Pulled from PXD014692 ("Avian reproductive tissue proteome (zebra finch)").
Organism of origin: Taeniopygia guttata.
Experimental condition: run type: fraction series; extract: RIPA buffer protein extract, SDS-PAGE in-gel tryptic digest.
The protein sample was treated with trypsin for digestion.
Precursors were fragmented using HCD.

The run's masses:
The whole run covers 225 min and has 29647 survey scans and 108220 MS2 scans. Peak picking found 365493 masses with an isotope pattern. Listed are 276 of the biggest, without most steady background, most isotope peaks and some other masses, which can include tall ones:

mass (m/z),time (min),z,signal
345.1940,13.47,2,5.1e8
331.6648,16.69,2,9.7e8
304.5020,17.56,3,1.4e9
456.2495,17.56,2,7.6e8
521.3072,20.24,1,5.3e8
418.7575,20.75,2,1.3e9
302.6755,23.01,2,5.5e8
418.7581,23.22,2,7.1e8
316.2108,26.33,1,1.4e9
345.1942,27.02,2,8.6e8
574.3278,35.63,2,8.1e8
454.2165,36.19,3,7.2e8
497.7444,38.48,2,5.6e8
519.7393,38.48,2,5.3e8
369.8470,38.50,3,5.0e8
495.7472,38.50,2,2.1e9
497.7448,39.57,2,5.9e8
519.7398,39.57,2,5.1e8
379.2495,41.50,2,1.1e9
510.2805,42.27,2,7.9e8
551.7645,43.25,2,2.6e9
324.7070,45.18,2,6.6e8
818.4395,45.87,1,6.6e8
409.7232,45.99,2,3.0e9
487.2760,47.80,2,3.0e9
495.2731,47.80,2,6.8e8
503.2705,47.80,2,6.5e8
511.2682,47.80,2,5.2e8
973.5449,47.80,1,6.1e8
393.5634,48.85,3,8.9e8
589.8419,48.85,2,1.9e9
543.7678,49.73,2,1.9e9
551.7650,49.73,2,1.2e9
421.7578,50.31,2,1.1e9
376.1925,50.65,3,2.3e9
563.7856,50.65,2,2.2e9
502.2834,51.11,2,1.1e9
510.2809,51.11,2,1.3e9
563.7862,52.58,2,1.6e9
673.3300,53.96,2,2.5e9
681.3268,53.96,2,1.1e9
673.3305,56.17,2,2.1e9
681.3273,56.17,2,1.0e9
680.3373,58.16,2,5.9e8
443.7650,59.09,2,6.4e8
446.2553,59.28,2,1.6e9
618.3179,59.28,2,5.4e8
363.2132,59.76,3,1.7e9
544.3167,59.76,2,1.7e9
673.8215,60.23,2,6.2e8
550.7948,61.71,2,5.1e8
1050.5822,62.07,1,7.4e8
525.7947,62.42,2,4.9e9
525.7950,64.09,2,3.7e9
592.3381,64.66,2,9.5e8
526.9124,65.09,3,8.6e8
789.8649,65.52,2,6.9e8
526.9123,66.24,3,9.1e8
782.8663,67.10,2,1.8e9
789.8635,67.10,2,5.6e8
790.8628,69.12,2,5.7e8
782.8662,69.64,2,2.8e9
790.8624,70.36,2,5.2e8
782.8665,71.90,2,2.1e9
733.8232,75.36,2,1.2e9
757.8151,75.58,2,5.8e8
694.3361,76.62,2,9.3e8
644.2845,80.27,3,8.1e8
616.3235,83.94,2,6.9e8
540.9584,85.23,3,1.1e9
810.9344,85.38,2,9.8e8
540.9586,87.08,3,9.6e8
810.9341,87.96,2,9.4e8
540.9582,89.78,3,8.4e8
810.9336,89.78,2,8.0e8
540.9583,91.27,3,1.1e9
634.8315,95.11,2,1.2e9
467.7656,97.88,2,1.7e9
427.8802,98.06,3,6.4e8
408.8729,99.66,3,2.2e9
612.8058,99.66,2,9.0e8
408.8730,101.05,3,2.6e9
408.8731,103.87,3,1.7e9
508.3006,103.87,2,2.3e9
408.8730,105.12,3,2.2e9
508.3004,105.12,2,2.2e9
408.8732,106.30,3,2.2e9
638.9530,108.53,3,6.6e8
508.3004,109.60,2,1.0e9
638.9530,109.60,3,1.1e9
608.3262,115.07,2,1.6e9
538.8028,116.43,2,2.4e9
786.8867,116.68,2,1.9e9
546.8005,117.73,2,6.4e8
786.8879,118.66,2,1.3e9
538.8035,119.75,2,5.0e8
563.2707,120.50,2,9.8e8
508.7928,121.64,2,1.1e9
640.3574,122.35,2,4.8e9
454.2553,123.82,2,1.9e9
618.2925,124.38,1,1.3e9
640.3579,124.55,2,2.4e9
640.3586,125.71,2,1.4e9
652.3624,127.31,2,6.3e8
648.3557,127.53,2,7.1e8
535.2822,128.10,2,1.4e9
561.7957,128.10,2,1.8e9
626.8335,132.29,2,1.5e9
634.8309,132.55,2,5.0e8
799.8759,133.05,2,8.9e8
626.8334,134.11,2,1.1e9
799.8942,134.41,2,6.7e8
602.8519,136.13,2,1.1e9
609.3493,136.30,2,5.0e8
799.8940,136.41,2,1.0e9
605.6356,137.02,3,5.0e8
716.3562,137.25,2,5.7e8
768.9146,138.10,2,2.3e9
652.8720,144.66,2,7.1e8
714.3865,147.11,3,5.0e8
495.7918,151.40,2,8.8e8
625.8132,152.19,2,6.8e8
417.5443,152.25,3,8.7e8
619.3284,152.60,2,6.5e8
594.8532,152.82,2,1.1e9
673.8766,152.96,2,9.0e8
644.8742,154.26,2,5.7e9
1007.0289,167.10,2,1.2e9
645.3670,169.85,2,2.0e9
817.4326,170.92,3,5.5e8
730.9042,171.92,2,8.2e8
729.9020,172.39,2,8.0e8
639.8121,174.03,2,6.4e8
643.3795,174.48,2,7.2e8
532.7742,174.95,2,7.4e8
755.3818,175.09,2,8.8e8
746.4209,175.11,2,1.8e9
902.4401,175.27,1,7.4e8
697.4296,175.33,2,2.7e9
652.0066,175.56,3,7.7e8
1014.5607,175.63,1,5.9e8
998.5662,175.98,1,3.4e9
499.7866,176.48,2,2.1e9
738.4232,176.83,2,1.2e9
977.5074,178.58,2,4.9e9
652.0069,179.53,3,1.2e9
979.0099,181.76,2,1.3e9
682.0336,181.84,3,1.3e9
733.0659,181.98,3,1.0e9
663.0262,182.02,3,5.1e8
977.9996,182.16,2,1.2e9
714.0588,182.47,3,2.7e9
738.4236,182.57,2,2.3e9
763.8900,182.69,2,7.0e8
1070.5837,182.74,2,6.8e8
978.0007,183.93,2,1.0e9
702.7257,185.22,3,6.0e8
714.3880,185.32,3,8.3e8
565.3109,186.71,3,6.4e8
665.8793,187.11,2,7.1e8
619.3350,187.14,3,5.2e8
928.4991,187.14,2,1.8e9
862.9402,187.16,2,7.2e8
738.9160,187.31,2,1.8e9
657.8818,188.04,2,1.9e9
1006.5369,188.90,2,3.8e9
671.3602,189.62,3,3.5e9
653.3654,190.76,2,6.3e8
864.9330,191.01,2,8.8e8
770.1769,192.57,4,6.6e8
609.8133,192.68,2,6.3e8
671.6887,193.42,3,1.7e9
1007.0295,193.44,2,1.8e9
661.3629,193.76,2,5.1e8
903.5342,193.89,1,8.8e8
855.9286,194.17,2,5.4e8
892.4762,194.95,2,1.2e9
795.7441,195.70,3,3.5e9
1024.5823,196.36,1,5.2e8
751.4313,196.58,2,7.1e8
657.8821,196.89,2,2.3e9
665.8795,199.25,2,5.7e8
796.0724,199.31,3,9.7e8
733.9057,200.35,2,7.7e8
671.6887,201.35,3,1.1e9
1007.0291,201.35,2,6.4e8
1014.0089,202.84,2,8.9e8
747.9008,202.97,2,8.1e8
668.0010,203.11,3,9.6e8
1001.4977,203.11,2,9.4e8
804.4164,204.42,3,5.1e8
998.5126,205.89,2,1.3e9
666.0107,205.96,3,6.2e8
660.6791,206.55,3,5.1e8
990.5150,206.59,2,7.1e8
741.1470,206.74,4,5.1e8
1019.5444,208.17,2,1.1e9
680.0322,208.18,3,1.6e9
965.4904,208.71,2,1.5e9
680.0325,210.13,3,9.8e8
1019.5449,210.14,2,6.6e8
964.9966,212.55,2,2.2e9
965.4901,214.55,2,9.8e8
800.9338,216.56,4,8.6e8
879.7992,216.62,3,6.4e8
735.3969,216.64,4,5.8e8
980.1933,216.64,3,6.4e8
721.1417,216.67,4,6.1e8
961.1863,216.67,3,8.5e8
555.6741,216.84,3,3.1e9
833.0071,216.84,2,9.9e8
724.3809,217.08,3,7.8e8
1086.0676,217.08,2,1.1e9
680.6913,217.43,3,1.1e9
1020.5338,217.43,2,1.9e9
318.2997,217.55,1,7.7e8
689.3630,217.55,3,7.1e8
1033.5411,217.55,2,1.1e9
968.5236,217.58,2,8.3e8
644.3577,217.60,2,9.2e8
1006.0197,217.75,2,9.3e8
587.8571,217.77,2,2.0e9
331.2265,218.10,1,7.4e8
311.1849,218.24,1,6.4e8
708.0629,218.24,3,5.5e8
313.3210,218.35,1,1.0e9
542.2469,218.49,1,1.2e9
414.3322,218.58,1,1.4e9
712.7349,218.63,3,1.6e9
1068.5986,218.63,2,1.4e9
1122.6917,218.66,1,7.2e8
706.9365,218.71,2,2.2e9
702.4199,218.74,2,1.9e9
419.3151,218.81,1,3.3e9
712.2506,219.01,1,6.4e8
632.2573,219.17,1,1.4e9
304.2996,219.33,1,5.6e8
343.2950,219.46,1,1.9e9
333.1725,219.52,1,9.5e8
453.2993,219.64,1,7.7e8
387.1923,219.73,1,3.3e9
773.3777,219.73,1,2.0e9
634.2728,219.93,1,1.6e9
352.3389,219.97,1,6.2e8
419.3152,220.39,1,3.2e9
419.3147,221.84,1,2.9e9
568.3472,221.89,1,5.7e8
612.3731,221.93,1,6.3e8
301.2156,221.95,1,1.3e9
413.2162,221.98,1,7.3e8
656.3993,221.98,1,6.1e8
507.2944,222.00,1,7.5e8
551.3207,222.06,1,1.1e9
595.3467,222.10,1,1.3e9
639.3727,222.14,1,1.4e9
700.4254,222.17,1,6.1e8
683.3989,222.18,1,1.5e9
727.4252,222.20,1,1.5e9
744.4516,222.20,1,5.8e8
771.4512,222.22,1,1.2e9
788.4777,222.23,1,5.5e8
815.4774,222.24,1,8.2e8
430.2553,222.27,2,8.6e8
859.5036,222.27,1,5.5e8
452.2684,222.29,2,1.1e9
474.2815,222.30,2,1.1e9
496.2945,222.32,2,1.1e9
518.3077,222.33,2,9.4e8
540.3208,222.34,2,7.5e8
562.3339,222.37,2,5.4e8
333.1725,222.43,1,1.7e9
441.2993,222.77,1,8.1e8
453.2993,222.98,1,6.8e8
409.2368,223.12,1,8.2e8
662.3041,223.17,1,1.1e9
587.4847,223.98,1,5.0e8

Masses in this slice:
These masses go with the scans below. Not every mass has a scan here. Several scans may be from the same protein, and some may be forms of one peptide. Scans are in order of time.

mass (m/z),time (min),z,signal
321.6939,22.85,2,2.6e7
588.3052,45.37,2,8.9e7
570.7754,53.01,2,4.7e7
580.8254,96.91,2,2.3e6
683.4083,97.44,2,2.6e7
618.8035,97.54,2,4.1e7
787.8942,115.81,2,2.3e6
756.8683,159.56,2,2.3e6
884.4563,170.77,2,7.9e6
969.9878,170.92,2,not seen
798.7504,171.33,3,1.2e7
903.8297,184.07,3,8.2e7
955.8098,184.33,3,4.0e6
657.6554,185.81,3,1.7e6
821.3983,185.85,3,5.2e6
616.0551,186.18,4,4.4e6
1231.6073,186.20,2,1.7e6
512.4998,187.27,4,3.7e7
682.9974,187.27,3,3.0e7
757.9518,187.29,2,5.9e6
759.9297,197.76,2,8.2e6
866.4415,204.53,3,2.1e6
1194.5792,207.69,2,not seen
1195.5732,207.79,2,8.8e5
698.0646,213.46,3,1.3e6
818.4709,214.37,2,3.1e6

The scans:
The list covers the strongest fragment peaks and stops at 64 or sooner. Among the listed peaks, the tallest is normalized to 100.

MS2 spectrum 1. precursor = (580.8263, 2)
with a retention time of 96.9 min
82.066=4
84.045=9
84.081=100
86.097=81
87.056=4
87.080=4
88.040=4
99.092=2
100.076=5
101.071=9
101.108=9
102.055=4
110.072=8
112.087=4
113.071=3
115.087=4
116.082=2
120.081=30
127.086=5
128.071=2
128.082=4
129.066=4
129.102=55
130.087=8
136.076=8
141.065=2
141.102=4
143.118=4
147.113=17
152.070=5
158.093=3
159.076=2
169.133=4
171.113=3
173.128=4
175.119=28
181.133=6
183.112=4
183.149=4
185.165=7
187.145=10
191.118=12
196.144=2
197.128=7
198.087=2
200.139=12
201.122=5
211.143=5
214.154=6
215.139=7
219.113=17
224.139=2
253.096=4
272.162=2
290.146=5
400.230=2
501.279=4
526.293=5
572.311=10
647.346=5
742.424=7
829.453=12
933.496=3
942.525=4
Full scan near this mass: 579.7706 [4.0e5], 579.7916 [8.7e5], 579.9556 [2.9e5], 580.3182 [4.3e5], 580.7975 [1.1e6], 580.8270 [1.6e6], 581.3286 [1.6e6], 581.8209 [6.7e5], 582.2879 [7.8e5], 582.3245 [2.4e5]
Ions assigned: 86.097 (imm(L/I)), 120.081 (imm(F)), 175.119 (y1), 219.113 (b2), 829.453 (y9), 191.118 (a2), 572.311 (y6), 742.424 (y8), 112.087 (imm(R-NH3)), 501.279 (y5), 158.093 (y1-NH3), 400.230 (y4), 272.162 (int ALS)
Leading candidate: FALSGIATPGAR
Estimated probability: 99%
Source protein: Apolipoprotein B (APOB, A0A674HR54)

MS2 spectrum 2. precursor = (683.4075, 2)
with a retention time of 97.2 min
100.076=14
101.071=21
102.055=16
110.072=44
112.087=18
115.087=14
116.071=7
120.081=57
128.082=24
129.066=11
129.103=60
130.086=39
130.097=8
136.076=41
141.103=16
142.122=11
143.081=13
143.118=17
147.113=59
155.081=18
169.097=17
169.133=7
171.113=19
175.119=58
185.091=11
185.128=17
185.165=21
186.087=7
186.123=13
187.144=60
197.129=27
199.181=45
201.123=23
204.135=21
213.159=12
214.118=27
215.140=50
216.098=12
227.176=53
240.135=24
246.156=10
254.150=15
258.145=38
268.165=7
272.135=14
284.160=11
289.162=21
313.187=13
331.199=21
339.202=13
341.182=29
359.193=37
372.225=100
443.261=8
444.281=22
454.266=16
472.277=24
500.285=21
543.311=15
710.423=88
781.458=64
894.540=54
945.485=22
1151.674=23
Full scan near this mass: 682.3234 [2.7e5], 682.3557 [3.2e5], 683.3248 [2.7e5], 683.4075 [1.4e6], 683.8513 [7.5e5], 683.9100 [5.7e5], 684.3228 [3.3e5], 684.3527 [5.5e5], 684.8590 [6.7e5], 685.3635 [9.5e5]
Ions assigned: 372.225 (y4), 710.423 (y8), 781.458 (y9), 129.103 (y1-H2O), 187.144 (a2), 147.113 (y1), 894.540 (y10), 227.176 (int II), 215.140 (b2), 199.181 (int II-CO), 130.086 (y1-NH3), 258.145 (y3-NH3), 359.193 (b4), 341.182 (b4-H2O), 197.129 (b2-H2O), 472.277 (b5), 240.135 (int APA), 1151.674 (y13), 444.281 (a5), 204.135 (y2), 500.285 (y6), 101.071 (int GA-CO), 331.199 (a4), 171.113 (int GI), 169.097 (int AP), 143.118 (int GI-CO), 185.128 (int IA), 141.103 (int AP-CO), 454.266 (b5-H2O), 186.123 (y2-H2O), 339.202 (int APLG), 284.160 (b3-H2O), 129.066 (int GA), 443.261 (y5), 268.165 (int PLG)
Leading candidate: ITSGIIAPLGAPAGK
Estimated probability: 99%
Source protein: Proteasome inhibitor PI31 subunit (PSMF1, H0Z938)

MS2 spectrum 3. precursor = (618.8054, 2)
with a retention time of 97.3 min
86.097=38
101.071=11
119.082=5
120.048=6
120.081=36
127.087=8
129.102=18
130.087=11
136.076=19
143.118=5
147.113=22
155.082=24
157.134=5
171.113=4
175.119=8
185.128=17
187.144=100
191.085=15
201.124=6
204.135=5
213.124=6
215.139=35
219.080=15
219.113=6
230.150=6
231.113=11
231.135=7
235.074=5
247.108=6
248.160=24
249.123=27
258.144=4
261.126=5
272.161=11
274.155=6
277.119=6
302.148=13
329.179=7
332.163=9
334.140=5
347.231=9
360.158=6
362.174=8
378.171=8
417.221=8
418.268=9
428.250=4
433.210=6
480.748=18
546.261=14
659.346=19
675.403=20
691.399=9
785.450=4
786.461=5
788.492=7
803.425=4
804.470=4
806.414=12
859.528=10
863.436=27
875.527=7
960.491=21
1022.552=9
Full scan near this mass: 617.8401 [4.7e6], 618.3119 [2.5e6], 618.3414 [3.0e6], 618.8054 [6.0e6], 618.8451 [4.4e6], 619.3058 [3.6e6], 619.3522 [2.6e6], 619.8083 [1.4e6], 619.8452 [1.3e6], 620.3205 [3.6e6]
Ions assigned: 86.097 (imm(L/I)), 120.081 (imm(F)), 863.436 (y7), 249.123 (a2), 960.491 (y8), 659.346 (y5), 480.748 (y8²⁺), 546.261 (y4), 302.148 (int FPG), 806.414 (y6), 101.071 (imm(Q)), 417.221 (y3), 175.119 (y1), 277.119 (b2)
Leading candidate: EFPGFLENQR
Estimated probability: 99%
Source protein: Protein S100-A10 (S100A10, A0A674HB71)

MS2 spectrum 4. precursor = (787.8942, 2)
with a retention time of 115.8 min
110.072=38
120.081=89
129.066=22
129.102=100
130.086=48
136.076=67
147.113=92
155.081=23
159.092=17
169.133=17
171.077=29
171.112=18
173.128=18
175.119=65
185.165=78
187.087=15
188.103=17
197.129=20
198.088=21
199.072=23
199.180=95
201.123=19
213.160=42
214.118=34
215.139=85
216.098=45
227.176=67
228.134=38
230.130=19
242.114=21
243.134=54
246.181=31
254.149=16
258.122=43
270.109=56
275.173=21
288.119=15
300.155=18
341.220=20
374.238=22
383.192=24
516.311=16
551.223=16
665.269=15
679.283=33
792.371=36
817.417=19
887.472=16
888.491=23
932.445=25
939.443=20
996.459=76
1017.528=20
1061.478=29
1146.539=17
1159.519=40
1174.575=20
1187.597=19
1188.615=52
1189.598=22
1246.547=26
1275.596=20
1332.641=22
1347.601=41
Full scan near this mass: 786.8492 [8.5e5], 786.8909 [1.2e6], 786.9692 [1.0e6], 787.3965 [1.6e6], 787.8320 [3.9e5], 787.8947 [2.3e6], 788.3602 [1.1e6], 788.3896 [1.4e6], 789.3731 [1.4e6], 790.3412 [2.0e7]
Ions assigned: 129.102 (y1-H2O), 147.113 (y1), 215.139 (a2), 270.109 (int EGT-H2O), 243.134 (b2), 130.086 (y1-NH3), 1061.478 (y9), 932.445 (y8), 383.192 (b4-H2O), 1332.641 (y12), 374.238 (y3), 275.173 (y2), 1174.575 (y10), 1275.596 (y11), 817.417 (y7), 300.155 (b3), 159.092 (imm(W)), 516.311 (y5), 288.119 (int EGT)
Leading candidate: IEGTLEDWDAAVQK
Estimated probability: 90%
Source protein: Spliceosome associated factor 3, U4/U6 recycling protein (SART3, H0Z981)

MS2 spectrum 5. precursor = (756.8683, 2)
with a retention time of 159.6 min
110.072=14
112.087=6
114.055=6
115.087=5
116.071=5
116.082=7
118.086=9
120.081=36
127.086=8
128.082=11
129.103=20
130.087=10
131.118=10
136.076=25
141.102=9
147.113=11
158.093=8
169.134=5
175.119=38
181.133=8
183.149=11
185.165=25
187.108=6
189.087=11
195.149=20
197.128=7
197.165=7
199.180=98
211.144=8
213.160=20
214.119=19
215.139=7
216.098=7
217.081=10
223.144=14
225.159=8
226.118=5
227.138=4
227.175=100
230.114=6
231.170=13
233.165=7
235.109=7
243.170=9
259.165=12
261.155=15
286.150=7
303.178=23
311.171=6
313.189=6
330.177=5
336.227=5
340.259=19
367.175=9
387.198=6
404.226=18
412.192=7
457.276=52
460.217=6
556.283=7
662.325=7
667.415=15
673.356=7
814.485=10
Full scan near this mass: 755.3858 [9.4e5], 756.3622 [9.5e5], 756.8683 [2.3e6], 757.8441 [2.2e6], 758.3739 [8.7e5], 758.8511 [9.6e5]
Ions assigned: 457.276 (y4), 120.081 (imm(F)), 136.076 (imm(Y)), 129.103 (y1-H2O), 261.155 (y2), 667.415 (y6), 147.113 (y1), 189.087 (a2), 814.485 (y7), 217.081 (b2), 130.087 (y1-NH3), 311.171 (int PVN)
Leading candidate: SEDGYFFPIPVNK
Estimated probability: 75%
Other possibilities: something else (25%)
Source protein: Apolipoprotein B (APOB, A0A674HR54), if the peptide is right

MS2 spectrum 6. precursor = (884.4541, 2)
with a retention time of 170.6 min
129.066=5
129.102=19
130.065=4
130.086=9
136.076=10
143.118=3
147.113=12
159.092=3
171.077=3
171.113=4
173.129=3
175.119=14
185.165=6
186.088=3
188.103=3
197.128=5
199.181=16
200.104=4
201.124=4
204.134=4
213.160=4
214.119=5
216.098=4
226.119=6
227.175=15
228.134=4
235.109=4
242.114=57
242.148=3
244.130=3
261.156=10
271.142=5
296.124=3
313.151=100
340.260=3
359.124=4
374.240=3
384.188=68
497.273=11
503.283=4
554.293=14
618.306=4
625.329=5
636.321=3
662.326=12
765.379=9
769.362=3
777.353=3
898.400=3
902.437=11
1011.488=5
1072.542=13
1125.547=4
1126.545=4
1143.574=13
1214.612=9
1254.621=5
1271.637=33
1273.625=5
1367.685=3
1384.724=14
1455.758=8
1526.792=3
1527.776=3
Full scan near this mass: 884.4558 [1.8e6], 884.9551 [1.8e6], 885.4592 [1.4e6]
Ions assigned: 313.151 (b3), 384.188 (b4), 242.114 (b2), 1271.637 (y12), 129.102 (y1-H2O), 554.293 (b6), 1384.724 (y13), 1143.574 (y10), 1072.542 (y9), 147.113 (y1), 902.437 (y7), 497.273 (b5), 261.156 (y2), 765.379 (y6), 130.086 (y1-NH3), 1214.612 (y11), 1455.758 (y14), 214.119 (a2), 1254.621 (y12-NH3), 625.329 (b7), 271.142 (int QAA), 129.066 (int GA), 1126.545 (y10-NH3), 618.306 (y5), 228.134 (int LN), 171.113 (int LG), 503.283 (y4), 200.104 (int QA), 636.321 (y12²⁺), 242.148 (int ALG), 1526.792 (y15), 143.118 (int LG-CO), 244.130 (y2-NH3), 1367.685 (y13-NH3), 374.240 (y3), 296.124 (b3-NH3)
Leading candidate: (ac)-AQAALGAAGLHFDELNK
Estimated probability: 99%
Source protein: Intraflagellar transport 20 (IFT20, H0ZEF7)

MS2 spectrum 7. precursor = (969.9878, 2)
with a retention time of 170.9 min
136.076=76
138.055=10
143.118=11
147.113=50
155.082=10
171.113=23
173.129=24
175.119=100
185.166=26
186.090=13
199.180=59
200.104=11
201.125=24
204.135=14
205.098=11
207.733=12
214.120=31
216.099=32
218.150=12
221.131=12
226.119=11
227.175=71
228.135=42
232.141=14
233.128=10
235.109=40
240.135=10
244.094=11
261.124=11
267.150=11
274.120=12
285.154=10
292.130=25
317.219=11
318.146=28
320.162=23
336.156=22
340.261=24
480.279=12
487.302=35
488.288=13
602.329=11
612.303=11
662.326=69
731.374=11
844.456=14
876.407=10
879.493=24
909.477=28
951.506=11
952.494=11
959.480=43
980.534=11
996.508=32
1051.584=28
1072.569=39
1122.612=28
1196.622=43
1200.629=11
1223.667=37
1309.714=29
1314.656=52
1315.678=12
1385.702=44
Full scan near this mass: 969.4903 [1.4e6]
Ions assigned: 175.119 (y1), 136.076 (imm(Y)), 1314.656 (y11), 1385.702 (y12), 959.480 (y8), 235.109 (b2), 1072.569 (y9), 487.302 (y4), 318.146 (b3-H2O), 320.162 (int TFA), 336.156 (b3), 844.456 (y7), 602.329 (y5), 1200.629 (y10)
Leading candidate: AYTFAANQIDEIDAQLR
Estimated probability: 90%
Source protein: Apolipoprotein B (APOB, A0A674HR54)
Likely also present: GFSYLM(ox)TAATGVATAYVAK (2+), giving 147.113 (y1), 205.098 (b2), 218.150 (y2), 292.130 (b3), 317.219 (y3), 879.493 (y9), 1051.584 (y11), 1122.612 (y12), 1223.667 (y13)

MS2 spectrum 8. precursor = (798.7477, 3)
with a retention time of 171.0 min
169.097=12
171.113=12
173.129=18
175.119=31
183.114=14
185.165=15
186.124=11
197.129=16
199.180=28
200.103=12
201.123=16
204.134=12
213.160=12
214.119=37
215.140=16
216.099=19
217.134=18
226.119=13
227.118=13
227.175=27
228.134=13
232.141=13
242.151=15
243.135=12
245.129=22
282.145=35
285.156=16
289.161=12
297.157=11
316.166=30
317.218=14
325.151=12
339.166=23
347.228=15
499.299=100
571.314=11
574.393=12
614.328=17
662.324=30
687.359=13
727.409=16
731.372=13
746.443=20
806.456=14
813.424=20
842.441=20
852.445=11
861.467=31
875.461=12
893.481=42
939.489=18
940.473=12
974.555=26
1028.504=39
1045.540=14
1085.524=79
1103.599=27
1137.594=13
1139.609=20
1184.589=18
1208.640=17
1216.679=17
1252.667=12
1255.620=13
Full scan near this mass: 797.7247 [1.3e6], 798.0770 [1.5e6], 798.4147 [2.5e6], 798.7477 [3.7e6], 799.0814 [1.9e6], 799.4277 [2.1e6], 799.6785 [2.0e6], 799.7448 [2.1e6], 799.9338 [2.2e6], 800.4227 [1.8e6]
Ions assigned: 499.299 (y5), 1085.524 (y11), 893.481 (b9), 1028.504 (y10), 214.119 (int VGG), 282.145 (int PSP), 175.119 (y1), 316.166 (int PFA), 842.441 (y8), 1184.589 (y12), 614.328 (y6), 1208.640 (b12), 285.156 (int AVGG), 727.409 (y7), 806.456 (b8), 232.141 (y2), 1255.620 (y13), 228.134 (a3), 1137.594 (b11), 289.161 (y3), 169.097 (b2), 875.461 (b9-H2O)
Leading candidate: APSRPSPLSPFAVGGEDLDPLGGR picked at isotope +2
Estimated probability: 99%
Source protein: Proteasome inhibitor PI31 subunit (PSMF1, H0Z938)

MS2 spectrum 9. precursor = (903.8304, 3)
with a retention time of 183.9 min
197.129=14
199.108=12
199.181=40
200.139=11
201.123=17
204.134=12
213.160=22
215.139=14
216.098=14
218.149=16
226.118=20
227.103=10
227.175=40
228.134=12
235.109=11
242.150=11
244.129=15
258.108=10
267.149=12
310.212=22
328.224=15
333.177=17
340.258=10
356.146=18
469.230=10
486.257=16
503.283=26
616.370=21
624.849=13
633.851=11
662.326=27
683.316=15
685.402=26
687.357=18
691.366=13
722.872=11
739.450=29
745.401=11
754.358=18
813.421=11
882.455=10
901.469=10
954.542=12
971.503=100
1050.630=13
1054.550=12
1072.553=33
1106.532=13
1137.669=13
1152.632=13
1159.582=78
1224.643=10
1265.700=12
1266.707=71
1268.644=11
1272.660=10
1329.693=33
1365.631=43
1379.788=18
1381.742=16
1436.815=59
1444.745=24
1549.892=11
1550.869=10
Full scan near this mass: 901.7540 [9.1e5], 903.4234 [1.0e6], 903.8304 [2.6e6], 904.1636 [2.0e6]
Ions assigned: 1329.693 (y12-H2O), 1444.745 (y13), 687.357 (y7-NH3), 1152.632 (b12), 624.849 (b13-NH3²⁺), 954.542 (y9), 1265.700 (b13), 722.872 (y13²⁺)
Leading candidate: KPAVAALGDLTDLPTYEHIQAALSSK
Estimated probability: 60%
Other possibilities: something else (40%)
Source protein: Mitochondrial-processing peptidase subunit alpha (PMPCA, A0A674HDY6), if the peptide is right

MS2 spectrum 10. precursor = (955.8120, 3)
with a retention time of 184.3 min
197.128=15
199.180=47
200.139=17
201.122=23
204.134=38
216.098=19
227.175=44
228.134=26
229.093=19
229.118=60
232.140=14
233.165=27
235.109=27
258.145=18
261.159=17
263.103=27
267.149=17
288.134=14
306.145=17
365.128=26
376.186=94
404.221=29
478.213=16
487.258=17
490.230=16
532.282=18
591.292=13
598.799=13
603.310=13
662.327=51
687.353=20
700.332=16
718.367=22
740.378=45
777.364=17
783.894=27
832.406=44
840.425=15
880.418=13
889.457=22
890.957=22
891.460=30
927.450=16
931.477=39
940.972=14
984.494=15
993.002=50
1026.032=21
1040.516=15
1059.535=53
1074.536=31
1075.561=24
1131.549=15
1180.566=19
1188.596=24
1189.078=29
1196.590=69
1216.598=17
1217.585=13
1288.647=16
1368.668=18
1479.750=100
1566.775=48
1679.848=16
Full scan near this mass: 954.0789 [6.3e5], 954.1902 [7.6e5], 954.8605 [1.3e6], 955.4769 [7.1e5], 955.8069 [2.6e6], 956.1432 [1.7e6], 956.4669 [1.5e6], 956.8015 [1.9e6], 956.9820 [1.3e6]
Ions assigned: 1479.750 (y13), 376.186 (b3), 1196.590 (y10), 229.118 (b2), 1059.535 (y9), 993.002 (y18²⁺), 1566.775 (y14), 740.378 (y13²⁺), 832.406 (y7), 931.477 (y8), 1074.536 (y19²⁺), 891.460 (y16²⁺ isotope), 404.221 (y4), 263.103 (int DF), 235.109 (int DF-CO), 783.894 (y14²⁺), 233.165 (int FL-CO), 228.134 (int LN), 1188.596 (y21²⁺), 201.122 (a2), 718.367 (y6), 890.957 (y16²⁺), 229.093 (int NN), 1368.668 (b12-NH3), 532.282 (y5), 306.145 (int GFT), 200.139 (int LN-CO), 261.159 (int FL), 1679.848 (y15), 700.332 (b6-NH3), 490.230 (int DFLN), 840.425 (y15²⁺), 984.494 (y18-NH3²⁺), 1131.549 (y20²⁺), 232.140 (y2), 288.134 (int GFT-H2O), 880.418 (b7), 603.310 (b5), 598.799 (y10²⁺)
Leading candidate: IDFLNNYGFTLSPSVHQVNWQATGR picked at isotope +1
Estimated probability: 99%
Source protein: Apolipoprotein B (APOB, A0A674HR54)

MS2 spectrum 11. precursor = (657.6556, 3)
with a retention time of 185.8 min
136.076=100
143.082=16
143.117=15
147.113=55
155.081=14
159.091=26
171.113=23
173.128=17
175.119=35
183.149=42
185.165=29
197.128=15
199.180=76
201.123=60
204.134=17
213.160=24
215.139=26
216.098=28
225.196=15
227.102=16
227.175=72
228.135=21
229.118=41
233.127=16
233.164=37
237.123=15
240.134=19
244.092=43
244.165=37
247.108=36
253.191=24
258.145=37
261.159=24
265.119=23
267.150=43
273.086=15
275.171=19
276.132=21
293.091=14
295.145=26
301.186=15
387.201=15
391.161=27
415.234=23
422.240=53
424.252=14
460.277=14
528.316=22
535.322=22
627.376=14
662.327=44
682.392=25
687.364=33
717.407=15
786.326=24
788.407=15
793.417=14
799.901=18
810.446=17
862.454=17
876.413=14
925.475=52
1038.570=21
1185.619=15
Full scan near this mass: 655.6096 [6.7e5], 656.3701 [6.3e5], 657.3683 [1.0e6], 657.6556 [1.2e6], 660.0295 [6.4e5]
Ions assigned: 201.123 (a2), 147.113 (y1), 422.240 (y3), 925.475 (y7), 229.118 (b2), 258.145 (y2-NH3), 391.161 (int NEF), 682.392 (y5), 786.326 (b7), 535.322 (y4), 1038.570 (y8), 275.171 (y2), 810.446 (y6), 1185.619 (y9), 793.417 (y6-NH3)
Leading candidate: VEADQNEFIDQFIFQK
Estimated probability: 99%
Source protein: Intraflagellar transport 20 (IFT20, H0ZEF7)

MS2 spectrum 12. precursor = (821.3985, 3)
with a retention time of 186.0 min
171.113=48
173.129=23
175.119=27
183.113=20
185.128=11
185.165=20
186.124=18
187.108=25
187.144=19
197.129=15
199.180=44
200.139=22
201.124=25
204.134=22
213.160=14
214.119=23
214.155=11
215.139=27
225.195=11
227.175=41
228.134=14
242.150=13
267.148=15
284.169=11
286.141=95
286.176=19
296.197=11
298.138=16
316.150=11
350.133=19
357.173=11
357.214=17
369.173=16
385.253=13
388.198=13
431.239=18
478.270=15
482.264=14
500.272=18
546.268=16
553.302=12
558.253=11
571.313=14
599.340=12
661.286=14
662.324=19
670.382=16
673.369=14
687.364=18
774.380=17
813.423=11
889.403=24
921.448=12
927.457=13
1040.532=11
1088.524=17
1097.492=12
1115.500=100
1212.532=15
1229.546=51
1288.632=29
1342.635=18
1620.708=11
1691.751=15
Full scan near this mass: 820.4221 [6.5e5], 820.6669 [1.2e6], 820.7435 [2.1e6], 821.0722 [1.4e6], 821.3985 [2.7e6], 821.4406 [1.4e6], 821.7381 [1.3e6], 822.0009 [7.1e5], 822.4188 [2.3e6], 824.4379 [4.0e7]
Ions assigned: 1115.500 (y9), 286.141 (b3), 1229.546 (y10), 171.113 (b2), 889.403 (y7), 286.176 (int TLA), 350.133 (int ADY), 431.239 (y3), 1342.635 (y11), 774.380 (y6), 670.382 (b7), 298.138 (int DVT-H2O), 546.268 (y4), 1691.751 (y14), 1212.532 (y10-NH3), 267.148 (y2-NH3), 661.286 (y5), 242.150 (int AVA), 599.340 (b6), 1097.492 (y9-H2O), 558.253 (y9²⁺), 316.150 (int DVT), 284.169 (y2), 1620.708 (y13)
Leading candidate: VADVTLAVADYINPEDLDDFHK picked at isotope +2
Estimated probability: 99%
Source protein: Proteasome inhibitor PI31 subunit (PSMF1, H0Z938)

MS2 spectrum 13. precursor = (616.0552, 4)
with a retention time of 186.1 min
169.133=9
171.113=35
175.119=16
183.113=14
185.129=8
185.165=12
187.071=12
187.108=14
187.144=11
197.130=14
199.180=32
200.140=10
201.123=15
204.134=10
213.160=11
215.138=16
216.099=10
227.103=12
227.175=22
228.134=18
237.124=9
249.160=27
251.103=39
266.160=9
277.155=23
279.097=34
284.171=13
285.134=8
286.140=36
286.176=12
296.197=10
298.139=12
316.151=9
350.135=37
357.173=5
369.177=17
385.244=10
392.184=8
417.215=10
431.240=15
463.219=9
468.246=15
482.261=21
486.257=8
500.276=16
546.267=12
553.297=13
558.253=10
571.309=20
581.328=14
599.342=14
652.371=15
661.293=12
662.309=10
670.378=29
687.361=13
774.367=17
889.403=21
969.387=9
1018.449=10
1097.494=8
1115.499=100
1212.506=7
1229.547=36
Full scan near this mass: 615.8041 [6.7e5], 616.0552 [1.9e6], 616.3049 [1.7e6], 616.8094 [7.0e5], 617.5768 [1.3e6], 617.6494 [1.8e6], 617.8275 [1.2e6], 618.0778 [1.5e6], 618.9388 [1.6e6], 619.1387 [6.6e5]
Ions assigned: 1115.499 (y9), 350.135 (int ADY), 286.140 (b3), 1229.547 (y10), 171.113 (b2), 670.378 (b7), 889.403 (y7), 468.246 (b5-H2O), 652.371 (b7-H2O), 431.240 (y3), 599.342 (b6), 581.328 (b6-H2O), 284.171 (y2), 546.267 (y4), 286.176 (int TLA), 661.293 (y5), 298.139 (int DVT-H2O), 385.244 (int VTLA), 1018.449 (y8), 558.253 (y9²⁺), 463.219 (int ADYI), 266.160 (y2-H2O), 316.151 (int DVT), 1097.494 (y9-H2O), 486.257 (b5), 392.184 (int DYI), 1212.506 (y10-NH3)
Leading candidate: VADVTLAVADYINPEDLDDFHK picked at isotope +1
Estimated probability: 99%
Source protein: Proteasome inhibitor PI31 subunit (PSMF1, H0Z938)

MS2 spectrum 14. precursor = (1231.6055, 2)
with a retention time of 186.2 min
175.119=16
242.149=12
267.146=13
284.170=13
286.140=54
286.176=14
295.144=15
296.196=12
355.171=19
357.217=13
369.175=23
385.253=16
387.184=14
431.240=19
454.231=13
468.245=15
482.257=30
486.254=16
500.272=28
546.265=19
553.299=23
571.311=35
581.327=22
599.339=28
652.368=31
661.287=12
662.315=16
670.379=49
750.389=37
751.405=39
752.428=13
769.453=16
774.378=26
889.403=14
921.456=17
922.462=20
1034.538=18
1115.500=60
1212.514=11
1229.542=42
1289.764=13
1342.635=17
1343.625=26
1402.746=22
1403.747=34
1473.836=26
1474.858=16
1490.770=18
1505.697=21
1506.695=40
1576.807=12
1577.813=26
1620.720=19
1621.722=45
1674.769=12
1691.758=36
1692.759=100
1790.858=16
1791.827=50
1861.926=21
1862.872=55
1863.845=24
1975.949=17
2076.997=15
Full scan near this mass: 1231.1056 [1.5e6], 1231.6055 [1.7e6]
Ions assigned: 1692.759 (y14 isotope), 1115.500 (y9), 286.140 (b3), 670.379 (b7), 1621.722 (y13 isotope), 1229.542 (y10), 1506.695 (y12 isotope), 1691.758 (y14), 652.368 (b7-H2O), 599.339 (b6), 774.378 (y6), 581.327 (b6-H2O), 1505.697 (y12), 546.265 (y4), 431.240 (y3), 1620.720 (y13), 1342.635 (y11), 486.254 (b5), 769.453 (b8), 468.245 (b5-H2O), 286.176 (int TLA), 387.184 (int ADVT), 889.403 (y7), 284.170 (y2), 454.231 (int INPE), 267.146 (y2-NH3), 242.149 (int AVA), 661.287 (y5), 1212.514 (y10-NH3)
Leading candidate: VADVTLAVADYINPEDLDDFHK picked at isotope +2
Estimated probability: 98%
Source protein: Proteasome inhibitor PI31 subunit (PSMF1, H0Z938)

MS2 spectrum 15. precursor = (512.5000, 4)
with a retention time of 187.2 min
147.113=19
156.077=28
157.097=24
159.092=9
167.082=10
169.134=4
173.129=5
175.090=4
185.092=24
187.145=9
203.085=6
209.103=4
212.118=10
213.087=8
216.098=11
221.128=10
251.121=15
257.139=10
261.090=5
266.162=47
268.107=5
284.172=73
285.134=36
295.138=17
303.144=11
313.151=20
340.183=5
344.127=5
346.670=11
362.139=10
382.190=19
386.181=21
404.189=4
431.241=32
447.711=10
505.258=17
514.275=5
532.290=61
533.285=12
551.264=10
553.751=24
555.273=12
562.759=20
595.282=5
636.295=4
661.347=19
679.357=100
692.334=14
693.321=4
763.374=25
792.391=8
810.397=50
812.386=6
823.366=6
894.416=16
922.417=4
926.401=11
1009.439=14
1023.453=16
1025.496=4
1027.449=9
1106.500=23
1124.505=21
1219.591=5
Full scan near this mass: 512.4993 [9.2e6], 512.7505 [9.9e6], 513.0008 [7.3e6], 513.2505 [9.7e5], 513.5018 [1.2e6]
Ions assigned: 679.357 (y5), 284.172 (y2), 532.290 (y4), 810.397 (y6), 266.162 (y2-H2O), 285.134 (int FH), 431.241 (y3), 763.374 (b7), 553.751 (b10-H2O²⁺), 185.092 (b2), 157.097 (a2), 1106.500 (b10-H2O), 386.181 (int TFH), 1124.505 (b10), 313.151 (b3), 562.759 (b10²⁺), 147.113 (y1), 382.190 (b7²⁺), 661.347 (y5-H2O), 295.138 (b3-H2O), 1023.453 (b9), 894.416 (b8), 692.334 (b6), 555.273 (b5), 346.670 (b6²⁺), 216.098 (int SQ), 362.139 (int MET), 447.711 (b8²⁺), 257.139 (int FH-CO), 167.082 (b2-H2O), 792.391 (y6-H2O), 203.085 (int AM), 344.127 (int MET-H2O), 261.090 (int ME), 340.183 (y5²⁺), 514.275 (y4-H2O), 209.103 (int HA), 175.090 (int AM-CO)
Leading candidate: PSQLEHAMETLMFTFHK
Estimated probability: 99%
Source protein: Protein S100-A10 (S100A10, A0A674HB71)

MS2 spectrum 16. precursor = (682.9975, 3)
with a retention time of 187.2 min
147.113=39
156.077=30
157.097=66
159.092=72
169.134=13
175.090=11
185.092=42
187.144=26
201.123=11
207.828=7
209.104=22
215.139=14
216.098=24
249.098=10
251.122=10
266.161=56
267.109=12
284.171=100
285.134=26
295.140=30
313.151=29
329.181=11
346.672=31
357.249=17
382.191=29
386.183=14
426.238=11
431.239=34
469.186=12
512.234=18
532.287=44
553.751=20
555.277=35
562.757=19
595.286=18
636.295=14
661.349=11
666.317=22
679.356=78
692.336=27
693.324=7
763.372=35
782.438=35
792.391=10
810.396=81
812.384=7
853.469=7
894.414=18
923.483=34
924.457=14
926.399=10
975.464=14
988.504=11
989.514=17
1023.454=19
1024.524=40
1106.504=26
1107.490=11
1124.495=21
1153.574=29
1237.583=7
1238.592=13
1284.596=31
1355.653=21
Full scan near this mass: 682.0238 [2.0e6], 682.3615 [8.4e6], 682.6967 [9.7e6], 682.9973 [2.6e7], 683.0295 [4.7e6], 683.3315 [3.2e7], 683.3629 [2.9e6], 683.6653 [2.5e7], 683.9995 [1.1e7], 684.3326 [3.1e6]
Same neutral mass as scan 15, in a different charge state and at about the same time. The peaks in common include that scan's b10, b10²⁺, y1, y2, y3, y4, y5 and y6.
Ions assigned: 284.171 (y2), 810.396 (y6), 679.356 (y5), 157.097 (a2), 266.161 (y2-H2O), 532.287 (y4), 185.092 (b2), 1024.524 (y8), 147.113 (y1), 555.277 (b5), 763.372 (b7), 923.483 (y7), 431.239 (y3), 1284.596 (y10), 346.672 (b6²⁺), 295.140 (b3-H2O), 1153.574 (y9), 313.151 (b3), 382.191 (b7²⁺), 692.336 (b6), 285.134 (int FH), 187.144 (int TL-CO), 1106.504 (b10-H2O), 216.098 (int SQ), 209.104 (int HA), 1355.653 (y11), 1124.495 (b10), 553.751 (b10-H2O²⁺), 562.757 (b10²⁺), 1023.454 (b9), 512.234 (b9²⁺), 894.414 (b8), 386.183 (int TFH), 215.139 (int TL), 975.464 (y16²⁺), 267.109 (int EH), 469.186 (int EHAM), 661.349 (y5-H2O), 1107.490 (b10-NH3), 329.181 (int SQL), 426.238 (b4), 249.098 (int EH-H2O), 792.391 (y6-H2O), 1237.583 (b11)
Leading candidate: PSQLEHAMETLMFTFHK
Estimated probability: 99%
Source protein: Protein S100-A10 (S100A10, A0A674HB71)

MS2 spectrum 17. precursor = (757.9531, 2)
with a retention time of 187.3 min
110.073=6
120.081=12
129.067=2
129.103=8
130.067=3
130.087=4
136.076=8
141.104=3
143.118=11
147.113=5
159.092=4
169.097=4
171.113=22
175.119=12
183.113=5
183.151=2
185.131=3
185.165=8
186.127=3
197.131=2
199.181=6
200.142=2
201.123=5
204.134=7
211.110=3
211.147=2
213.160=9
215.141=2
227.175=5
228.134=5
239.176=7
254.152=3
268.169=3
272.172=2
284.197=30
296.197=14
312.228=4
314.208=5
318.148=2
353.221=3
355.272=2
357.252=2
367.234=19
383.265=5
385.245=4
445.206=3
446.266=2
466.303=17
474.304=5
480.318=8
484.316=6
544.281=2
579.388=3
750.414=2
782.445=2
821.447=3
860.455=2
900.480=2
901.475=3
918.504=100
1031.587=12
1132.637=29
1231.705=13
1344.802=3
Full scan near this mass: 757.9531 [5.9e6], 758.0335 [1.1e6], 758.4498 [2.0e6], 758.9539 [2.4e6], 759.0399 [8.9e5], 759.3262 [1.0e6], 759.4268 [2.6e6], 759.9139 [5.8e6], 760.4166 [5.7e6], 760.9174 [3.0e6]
Ions assigned: 918.504 (y8), 284.197 (b3), 1132.637 (y10), 171.113 (b2), 466.303 (b5-H2O), 296.197 (int IVT-H2O), 1231.705 (y11), 175.119 (y1), 120.081 (imm(F)), 1031.587 (y9), 143.118 (a2), 213.160 (int VI), 185.165 (int VI-CO), 484.316 (b5), 201.123 (int VT), 383.265 (b4), 314.208 (int IVT), 183.113 (int VT-H2O), 474.304 (y4), 312.228 (int VIV), 169.097 (int PA), 445.206 (int PAFE), 901.475 (y8-NH3), 579.388 (b6-H2O), 821.447 (y7), 141.104 (int PA-CO), 197.131 (int TI-H2O), 215.141 (int TI), 750.414 (y6), 544.281 (int PAFEV), 355.272 (a4)
Leading candidate: AVIVTIPAFEVSLR
Estimated probability: 99%
Source protein: Apolipoprotein B (APOB, A0A674HR54)

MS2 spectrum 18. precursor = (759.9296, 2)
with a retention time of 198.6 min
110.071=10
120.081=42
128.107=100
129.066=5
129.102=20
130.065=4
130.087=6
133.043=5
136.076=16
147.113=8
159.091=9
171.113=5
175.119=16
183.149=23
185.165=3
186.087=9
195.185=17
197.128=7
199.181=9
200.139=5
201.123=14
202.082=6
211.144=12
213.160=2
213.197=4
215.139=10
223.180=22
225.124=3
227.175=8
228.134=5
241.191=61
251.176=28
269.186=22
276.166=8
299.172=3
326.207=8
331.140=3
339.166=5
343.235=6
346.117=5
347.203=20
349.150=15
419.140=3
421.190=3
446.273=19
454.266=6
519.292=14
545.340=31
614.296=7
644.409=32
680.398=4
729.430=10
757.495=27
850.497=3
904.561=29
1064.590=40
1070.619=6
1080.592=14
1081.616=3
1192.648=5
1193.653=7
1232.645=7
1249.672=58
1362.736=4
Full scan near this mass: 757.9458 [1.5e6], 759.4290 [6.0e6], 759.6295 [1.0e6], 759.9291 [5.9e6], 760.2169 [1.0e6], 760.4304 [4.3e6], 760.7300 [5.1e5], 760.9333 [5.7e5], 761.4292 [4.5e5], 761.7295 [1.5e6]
Ions assigned: 120.081 (imm(F)), 129.102 (y1-H2O), 349.150 (b3), 519.292 (y5), 729.430 (y7), 147.113 (y1), 130.087 (y1-NH3), 202.082 (b2), 1070.619 (y10), 331.140 (b3-H2O)
Leading candidate: NSFVIDIPLPFAGK picked at isotope +1
Estimated probability: 55%
Other possibilities: something else (45%)
Source protein: Apolipoprotein B (APOB, A0A674HR54), if the peptide is right

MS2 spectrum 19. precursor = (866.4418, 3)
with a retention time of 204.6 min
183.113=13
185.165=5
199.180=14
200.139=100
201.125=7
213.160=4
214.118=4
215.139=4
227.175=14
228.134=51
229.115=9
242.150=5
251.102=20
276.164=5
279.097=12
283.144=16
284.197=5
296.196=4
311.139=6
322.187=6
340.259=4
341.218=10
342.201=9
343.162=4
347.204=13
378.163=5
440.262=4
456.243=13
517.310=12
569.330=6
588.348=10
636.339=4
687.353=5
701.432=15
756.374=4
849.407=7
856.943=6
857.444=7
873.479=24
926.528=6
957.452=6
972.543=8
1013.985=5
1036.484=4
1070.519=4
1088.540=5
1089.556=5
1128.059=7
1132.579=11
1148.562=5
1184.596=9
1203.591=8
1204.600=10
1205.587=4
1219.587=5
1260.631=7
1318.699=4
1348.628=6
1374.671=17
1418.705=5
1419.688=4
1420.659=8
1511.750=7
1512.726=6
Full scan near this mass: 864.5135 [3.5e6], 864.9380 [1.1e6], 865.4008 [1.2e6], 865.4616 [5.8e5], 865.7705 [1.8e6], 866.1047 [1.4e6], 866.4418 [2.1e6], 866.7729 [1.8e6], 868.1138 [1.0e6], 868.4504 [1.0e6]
Ions assigned: 200.139 (a2), 228.134 (b2), 873.479 (y9), 1374.671 (y13), 701.432 (y7), 199.180 (int II-CO), 227.175 (int II), 456.243 (b4), 347.204 (y3), 517.310 (y5), 1132.579 (y11), 341.218 (b3), 588.348 (y6), 1204.600 (b10-NH3), 342.201 (int IID), 1184.596 (y21²⁺), 972.543 (y10), 1260.631 (y12), 1511.750 (y14), 849.407 (y15²⁺), 1128.059 (y20²⁺), 569.330 (b5), 957.452 (y17²⁺), 1013.985 (y18²⁺), 276.164 (y2), 242.150 (int LAG), 215.139 (int LT), 1070.519 (y19²⁺), 756.374 (y14²⁺)
Leading candidate: NIIDLLTDWHNQC(cam)VGDLAGIATR picked at isotope +2
Estimated probability: 99%
Source protein: Apolipoprotein B (APOB, A0A674HR54)

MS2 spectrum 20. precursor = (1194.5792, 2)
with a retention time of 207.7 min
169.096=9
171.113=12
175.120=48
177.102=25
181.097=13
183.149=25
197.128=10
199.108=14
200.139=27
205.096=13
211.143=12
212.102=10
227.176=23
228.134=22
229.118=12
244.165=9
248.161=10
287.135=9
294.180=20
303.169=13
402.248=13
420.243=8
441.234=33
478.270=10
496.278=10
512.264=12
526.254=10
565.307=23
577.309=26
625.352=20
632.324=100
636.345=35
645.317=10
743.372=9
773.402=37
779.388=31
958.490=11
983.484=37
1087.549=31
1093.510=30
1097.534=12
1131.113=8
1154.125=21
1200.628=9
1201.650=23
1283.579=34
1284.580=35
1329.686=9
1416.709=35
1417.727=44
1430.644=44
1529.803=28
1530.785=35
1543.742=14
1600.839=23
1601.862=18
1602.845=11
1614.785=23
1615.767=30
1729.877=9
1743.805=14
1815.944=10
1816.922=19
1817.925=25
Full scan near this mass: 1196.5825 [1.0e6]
Ions assigned: 632.324 (y6), 1430.644 (y13), 983.484 (y9), 1284.580 (y12 isotope), 1283.579 (y12), 441.234 (int EPTL), 779.388 (y7), 1087.549 (b10-H2O), 177.102 (a2), 1614.785 (y15), 625.352 (int PTLEAL), 1543.742 (y14), 1743.805 (y16), 205.096 (b2), 1097.534 (y10), 958.490 (b9), 645.317 (b6), 248.161 (y2), 420.243 (y4)
Leading candidate: GFEPTLEALFGENGFFPDTATK
Estimated probability: 99%
Source protein: Apolipoprotein B (APOB, A0A674HR54)

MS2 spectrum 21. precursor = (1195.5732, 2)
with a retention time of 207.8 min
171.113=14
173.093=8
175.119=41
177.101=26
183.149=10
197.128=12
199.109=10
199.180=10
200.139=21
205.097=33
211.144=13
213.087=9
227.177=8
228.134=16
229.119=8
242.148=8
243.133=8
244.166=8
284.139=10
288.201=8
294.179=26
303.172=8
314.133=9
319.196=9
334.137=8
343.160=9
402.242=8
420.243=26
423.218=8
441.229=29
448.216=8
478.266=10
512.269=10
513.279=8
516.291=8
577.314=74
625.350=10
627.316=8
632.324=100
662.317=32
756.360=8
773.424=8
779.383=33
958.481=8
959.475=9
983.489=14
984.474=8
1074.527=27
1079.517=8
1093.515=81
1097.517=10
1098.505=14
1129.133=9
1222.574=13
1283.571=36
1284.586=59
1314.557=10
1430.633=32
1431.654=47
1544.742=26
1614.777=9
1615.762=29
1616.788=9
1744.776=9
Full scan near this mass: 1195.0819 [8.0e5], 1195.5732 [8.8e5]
Ions assigned: 632.324 (y6), 1284.586 (y12), 1431.654 (y13), 205.097 (b2), 779.383 (y7), 1615.762 (y15), 441.229 (int EPTL), 1544.742 (y14), 177.101 (a2), 420.243 (y4), 983.489 (y9), 1098.505 (y10), 512.269 (int PTLEA), 625.350 (int PTLEAL), 319.196 (y3), 314.133 (int PDT), 1744.776 (y16), 756.360 (b7-H2O), 958.481 (b9), 334.137 (b3), 627.316 (b6-H2O), 402.242 (y4-H2O)
Leading candidate: GFEPTLEALFGEN(deam)GFFPDTATK picked at isotope +1
Estimated probability: 85%
Other possibilities: something else (15%)
Source protein: Apolipoprotein B (APOB, A0A674HR54)

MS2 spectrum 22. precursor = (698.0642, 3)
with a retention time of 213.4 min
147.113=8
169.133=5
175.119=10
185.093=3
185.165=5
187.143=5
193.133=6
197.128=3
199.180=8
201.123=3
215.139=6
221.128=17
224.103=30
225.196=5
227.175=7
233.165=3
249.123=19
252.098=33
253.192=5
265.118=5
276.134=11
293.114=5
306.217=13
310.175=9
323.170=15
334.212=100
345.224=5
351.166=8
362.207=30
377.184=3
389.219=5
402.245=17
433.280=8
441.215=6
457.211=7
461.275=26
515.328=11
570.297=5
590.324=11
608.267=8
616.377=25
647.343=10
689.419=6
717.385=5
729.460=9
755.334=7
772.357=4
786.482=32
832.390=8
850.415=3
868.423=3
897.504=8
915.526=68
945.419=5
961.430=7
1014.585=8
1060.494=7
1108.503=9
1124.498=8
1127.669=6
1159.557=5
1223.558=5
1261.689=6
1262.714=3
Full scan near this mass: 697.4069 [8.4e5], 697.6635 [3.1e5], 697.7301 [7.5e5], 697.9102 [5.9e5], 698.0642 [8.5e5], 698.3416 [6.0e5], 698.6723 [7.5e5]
Ions assigned: 199.180 (a2), 147.113 (y1), 227.175 (b2), 1261.689 (y11), 717.385 (b6)
Leading candidate: ILNTFQIPSFTIDLIEVK picked at isotope +1
Estimated probability: 20%
Other possibilities: LLPHPPRPRPAEAELRSR (15%); something else (65%)
Different peptides fit this precursor.
Source protein: Apolipoprotein B (APOB, A0A674HR54), if the peptide is right

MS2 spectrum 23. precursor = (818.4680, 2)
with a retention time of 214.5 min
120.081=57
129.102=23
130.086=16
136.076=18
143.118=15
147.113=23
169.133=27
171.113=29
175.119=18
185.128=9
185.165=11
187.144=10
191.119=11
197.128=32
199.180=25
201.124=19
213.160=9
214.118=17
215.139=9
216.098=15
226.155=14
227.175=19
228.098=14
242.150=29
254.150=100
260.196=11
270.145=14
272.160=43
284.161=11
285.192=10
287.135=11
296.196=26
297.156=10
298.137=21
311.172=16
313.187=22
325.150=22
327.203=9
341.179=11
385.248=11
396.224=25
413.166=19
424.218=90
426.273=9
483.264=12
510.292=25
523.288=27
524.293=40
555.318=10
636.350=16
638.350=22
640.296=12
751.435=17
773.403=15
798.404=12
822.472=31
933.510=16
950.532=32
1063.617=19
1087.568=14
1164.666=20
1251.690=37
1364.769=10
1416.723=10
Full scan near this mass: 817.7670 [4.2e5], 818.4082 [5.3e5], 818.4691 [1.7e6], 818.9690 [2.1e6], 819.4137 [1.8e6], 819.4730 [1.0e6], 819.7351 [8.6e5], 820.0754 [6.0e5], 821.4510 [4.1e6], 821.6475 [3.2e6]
Ions assigned: 254.150 (b3-H2O), 272.160 (b3), 1251.690 (y11), 950.532 (y8), 822.472 (y7), 510.292 (y4), 129.102 (y1-H2O), 147.113 (y1), 313.187 (int LQA), 638.350 (y5), 1164.666 (y10), 1063.617 (y9), 136.076 (imm(Y)), 751.435 (y6), 933.510 (y8-NH3), 130.086 (y1-NH3), 260.196 (y2), 385.248 (b4), 1364.769 (y12), 555.318 (b6-H2O), 426.273 (int LQAI)
Leading candidate: GTILSTLQAIQSYLK
Estimated probability: 99%
Source protein: Apolipoprotein B (APOB, A0A674HR54)

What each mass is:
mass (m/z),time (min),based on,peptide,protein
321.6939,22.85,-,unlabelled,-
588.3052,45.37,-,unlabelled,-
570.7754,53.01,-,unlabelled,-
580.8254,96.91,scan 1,FALSGIATPGAR,APOB
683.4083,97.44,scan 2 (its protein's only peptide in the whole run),ITSGIIAPLGAPAGK,PSMF1 (rests on one peptide)
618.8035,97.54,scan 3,EFPGFLENQR,S100A10
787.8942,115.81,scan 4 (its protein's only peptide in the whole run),IEGTLEDWDAAVQK,SART3 (rests on one peptide)
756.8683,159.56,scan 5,SEDGYFFPIPVNK (uncertain),"APOB, if the peptide is right"
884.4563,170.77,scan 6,(ac)-AQAALGAAGLHFDELNK,IFT20
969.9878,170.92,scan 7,AYTFAANQIDEIDAQLR,APOB
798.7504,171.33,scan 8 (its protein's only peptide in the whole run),APSRPSPLSPFAVGGEDLDPLGGR picked at isotope +2,PSMF1 (rests on one peptide)
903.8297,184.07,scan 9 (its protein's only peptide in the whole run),KPAVAALGDLTDLPTYEHIQAALSSK (uncertain),"PMPCA, if the peptide is right (rests on one peptide)"
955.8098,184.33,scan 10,IDFLNNYGFTLSPSVHQVNWQATGR picked at isotope +1,APOB
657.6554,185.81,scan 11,VEADQNEFIDQFIFQK,IFT20
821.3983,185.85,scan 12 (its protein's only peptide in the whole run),VADVTLAVADYINPEDLDDFHK picked at isotope +2,PSMF1 (rests on one peptide)
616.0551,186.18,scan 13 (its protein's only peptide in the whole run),VADVTLAVADYINPEDLDDFHK picked at isotope +1,PSMF1 (rests on one peptide)
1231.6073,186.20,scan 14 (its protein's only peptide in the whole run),VADVTLAVADYINPEDLDDFHK picked at isotope +2,PSMF1 (rests on one peptide)
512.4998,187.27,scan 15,PSQLEHAMETLMFTFHK,S100A10
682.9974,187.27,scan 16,PSQLEHAMETLMFTFHK,S100A10
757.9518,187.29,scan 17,AVIVTIPAFEVSLR,APOB
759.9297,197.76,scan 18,NSFVIDIPLPFAGK picked at isotope +1 (uncertain),"APOB, if the peptide is right"
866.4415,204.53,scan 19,NIIDLLTDWHNQC(cam)VGDLAGIATR picked at isotope +2,APOB
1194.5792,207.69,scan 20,GFEPTLEALFGENGFFPDTATK,APOB
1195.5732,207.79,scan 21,GFEPTLEALFGEN(deam)GFFPDTATK picked at isotope +1,APOB
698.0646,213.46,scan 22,ILNTFQIPSFTIDLIEVK picked at isotope +1 (only a guess),"APOB, if the peptide is right"
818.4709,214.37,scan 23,GTILSTLQAIQSYLK,APOB

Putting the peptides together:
- Scans 1, 7, 10, 17, 19, 20, 21 and 23: 7 peptides of Apolipoprotein B (APOB, A0A674HR54). These scans cover residues 678-699, 830-841, 2061-2075, 2567-2580, 3043-3067, 4077-4093 and 4375-4397 of its 4529 residues. Scans 5, 18 and 22 may belong here too.
- Scans 2, 8, 12, 13 and 14: 3 peptides of Proteasome inhibitor PI31 subunit (PSMF1, H0Z938). These scans cover residues 231-252, 264-278 and 308-331 of its 398 residues.
- Scans 3, 15 and 16: 2 peptides of Protein S100-A10 (S100A10, A0A674HB71). These scans cover residues 169-185 and 205-214 of its 279 residues.
- Scans 6 and 11: 2 peptides of Intraflagellar transport 20 (IFT20, H0ZEF7). These scans cover residues 2-18 and 117-132 of its 132 residues.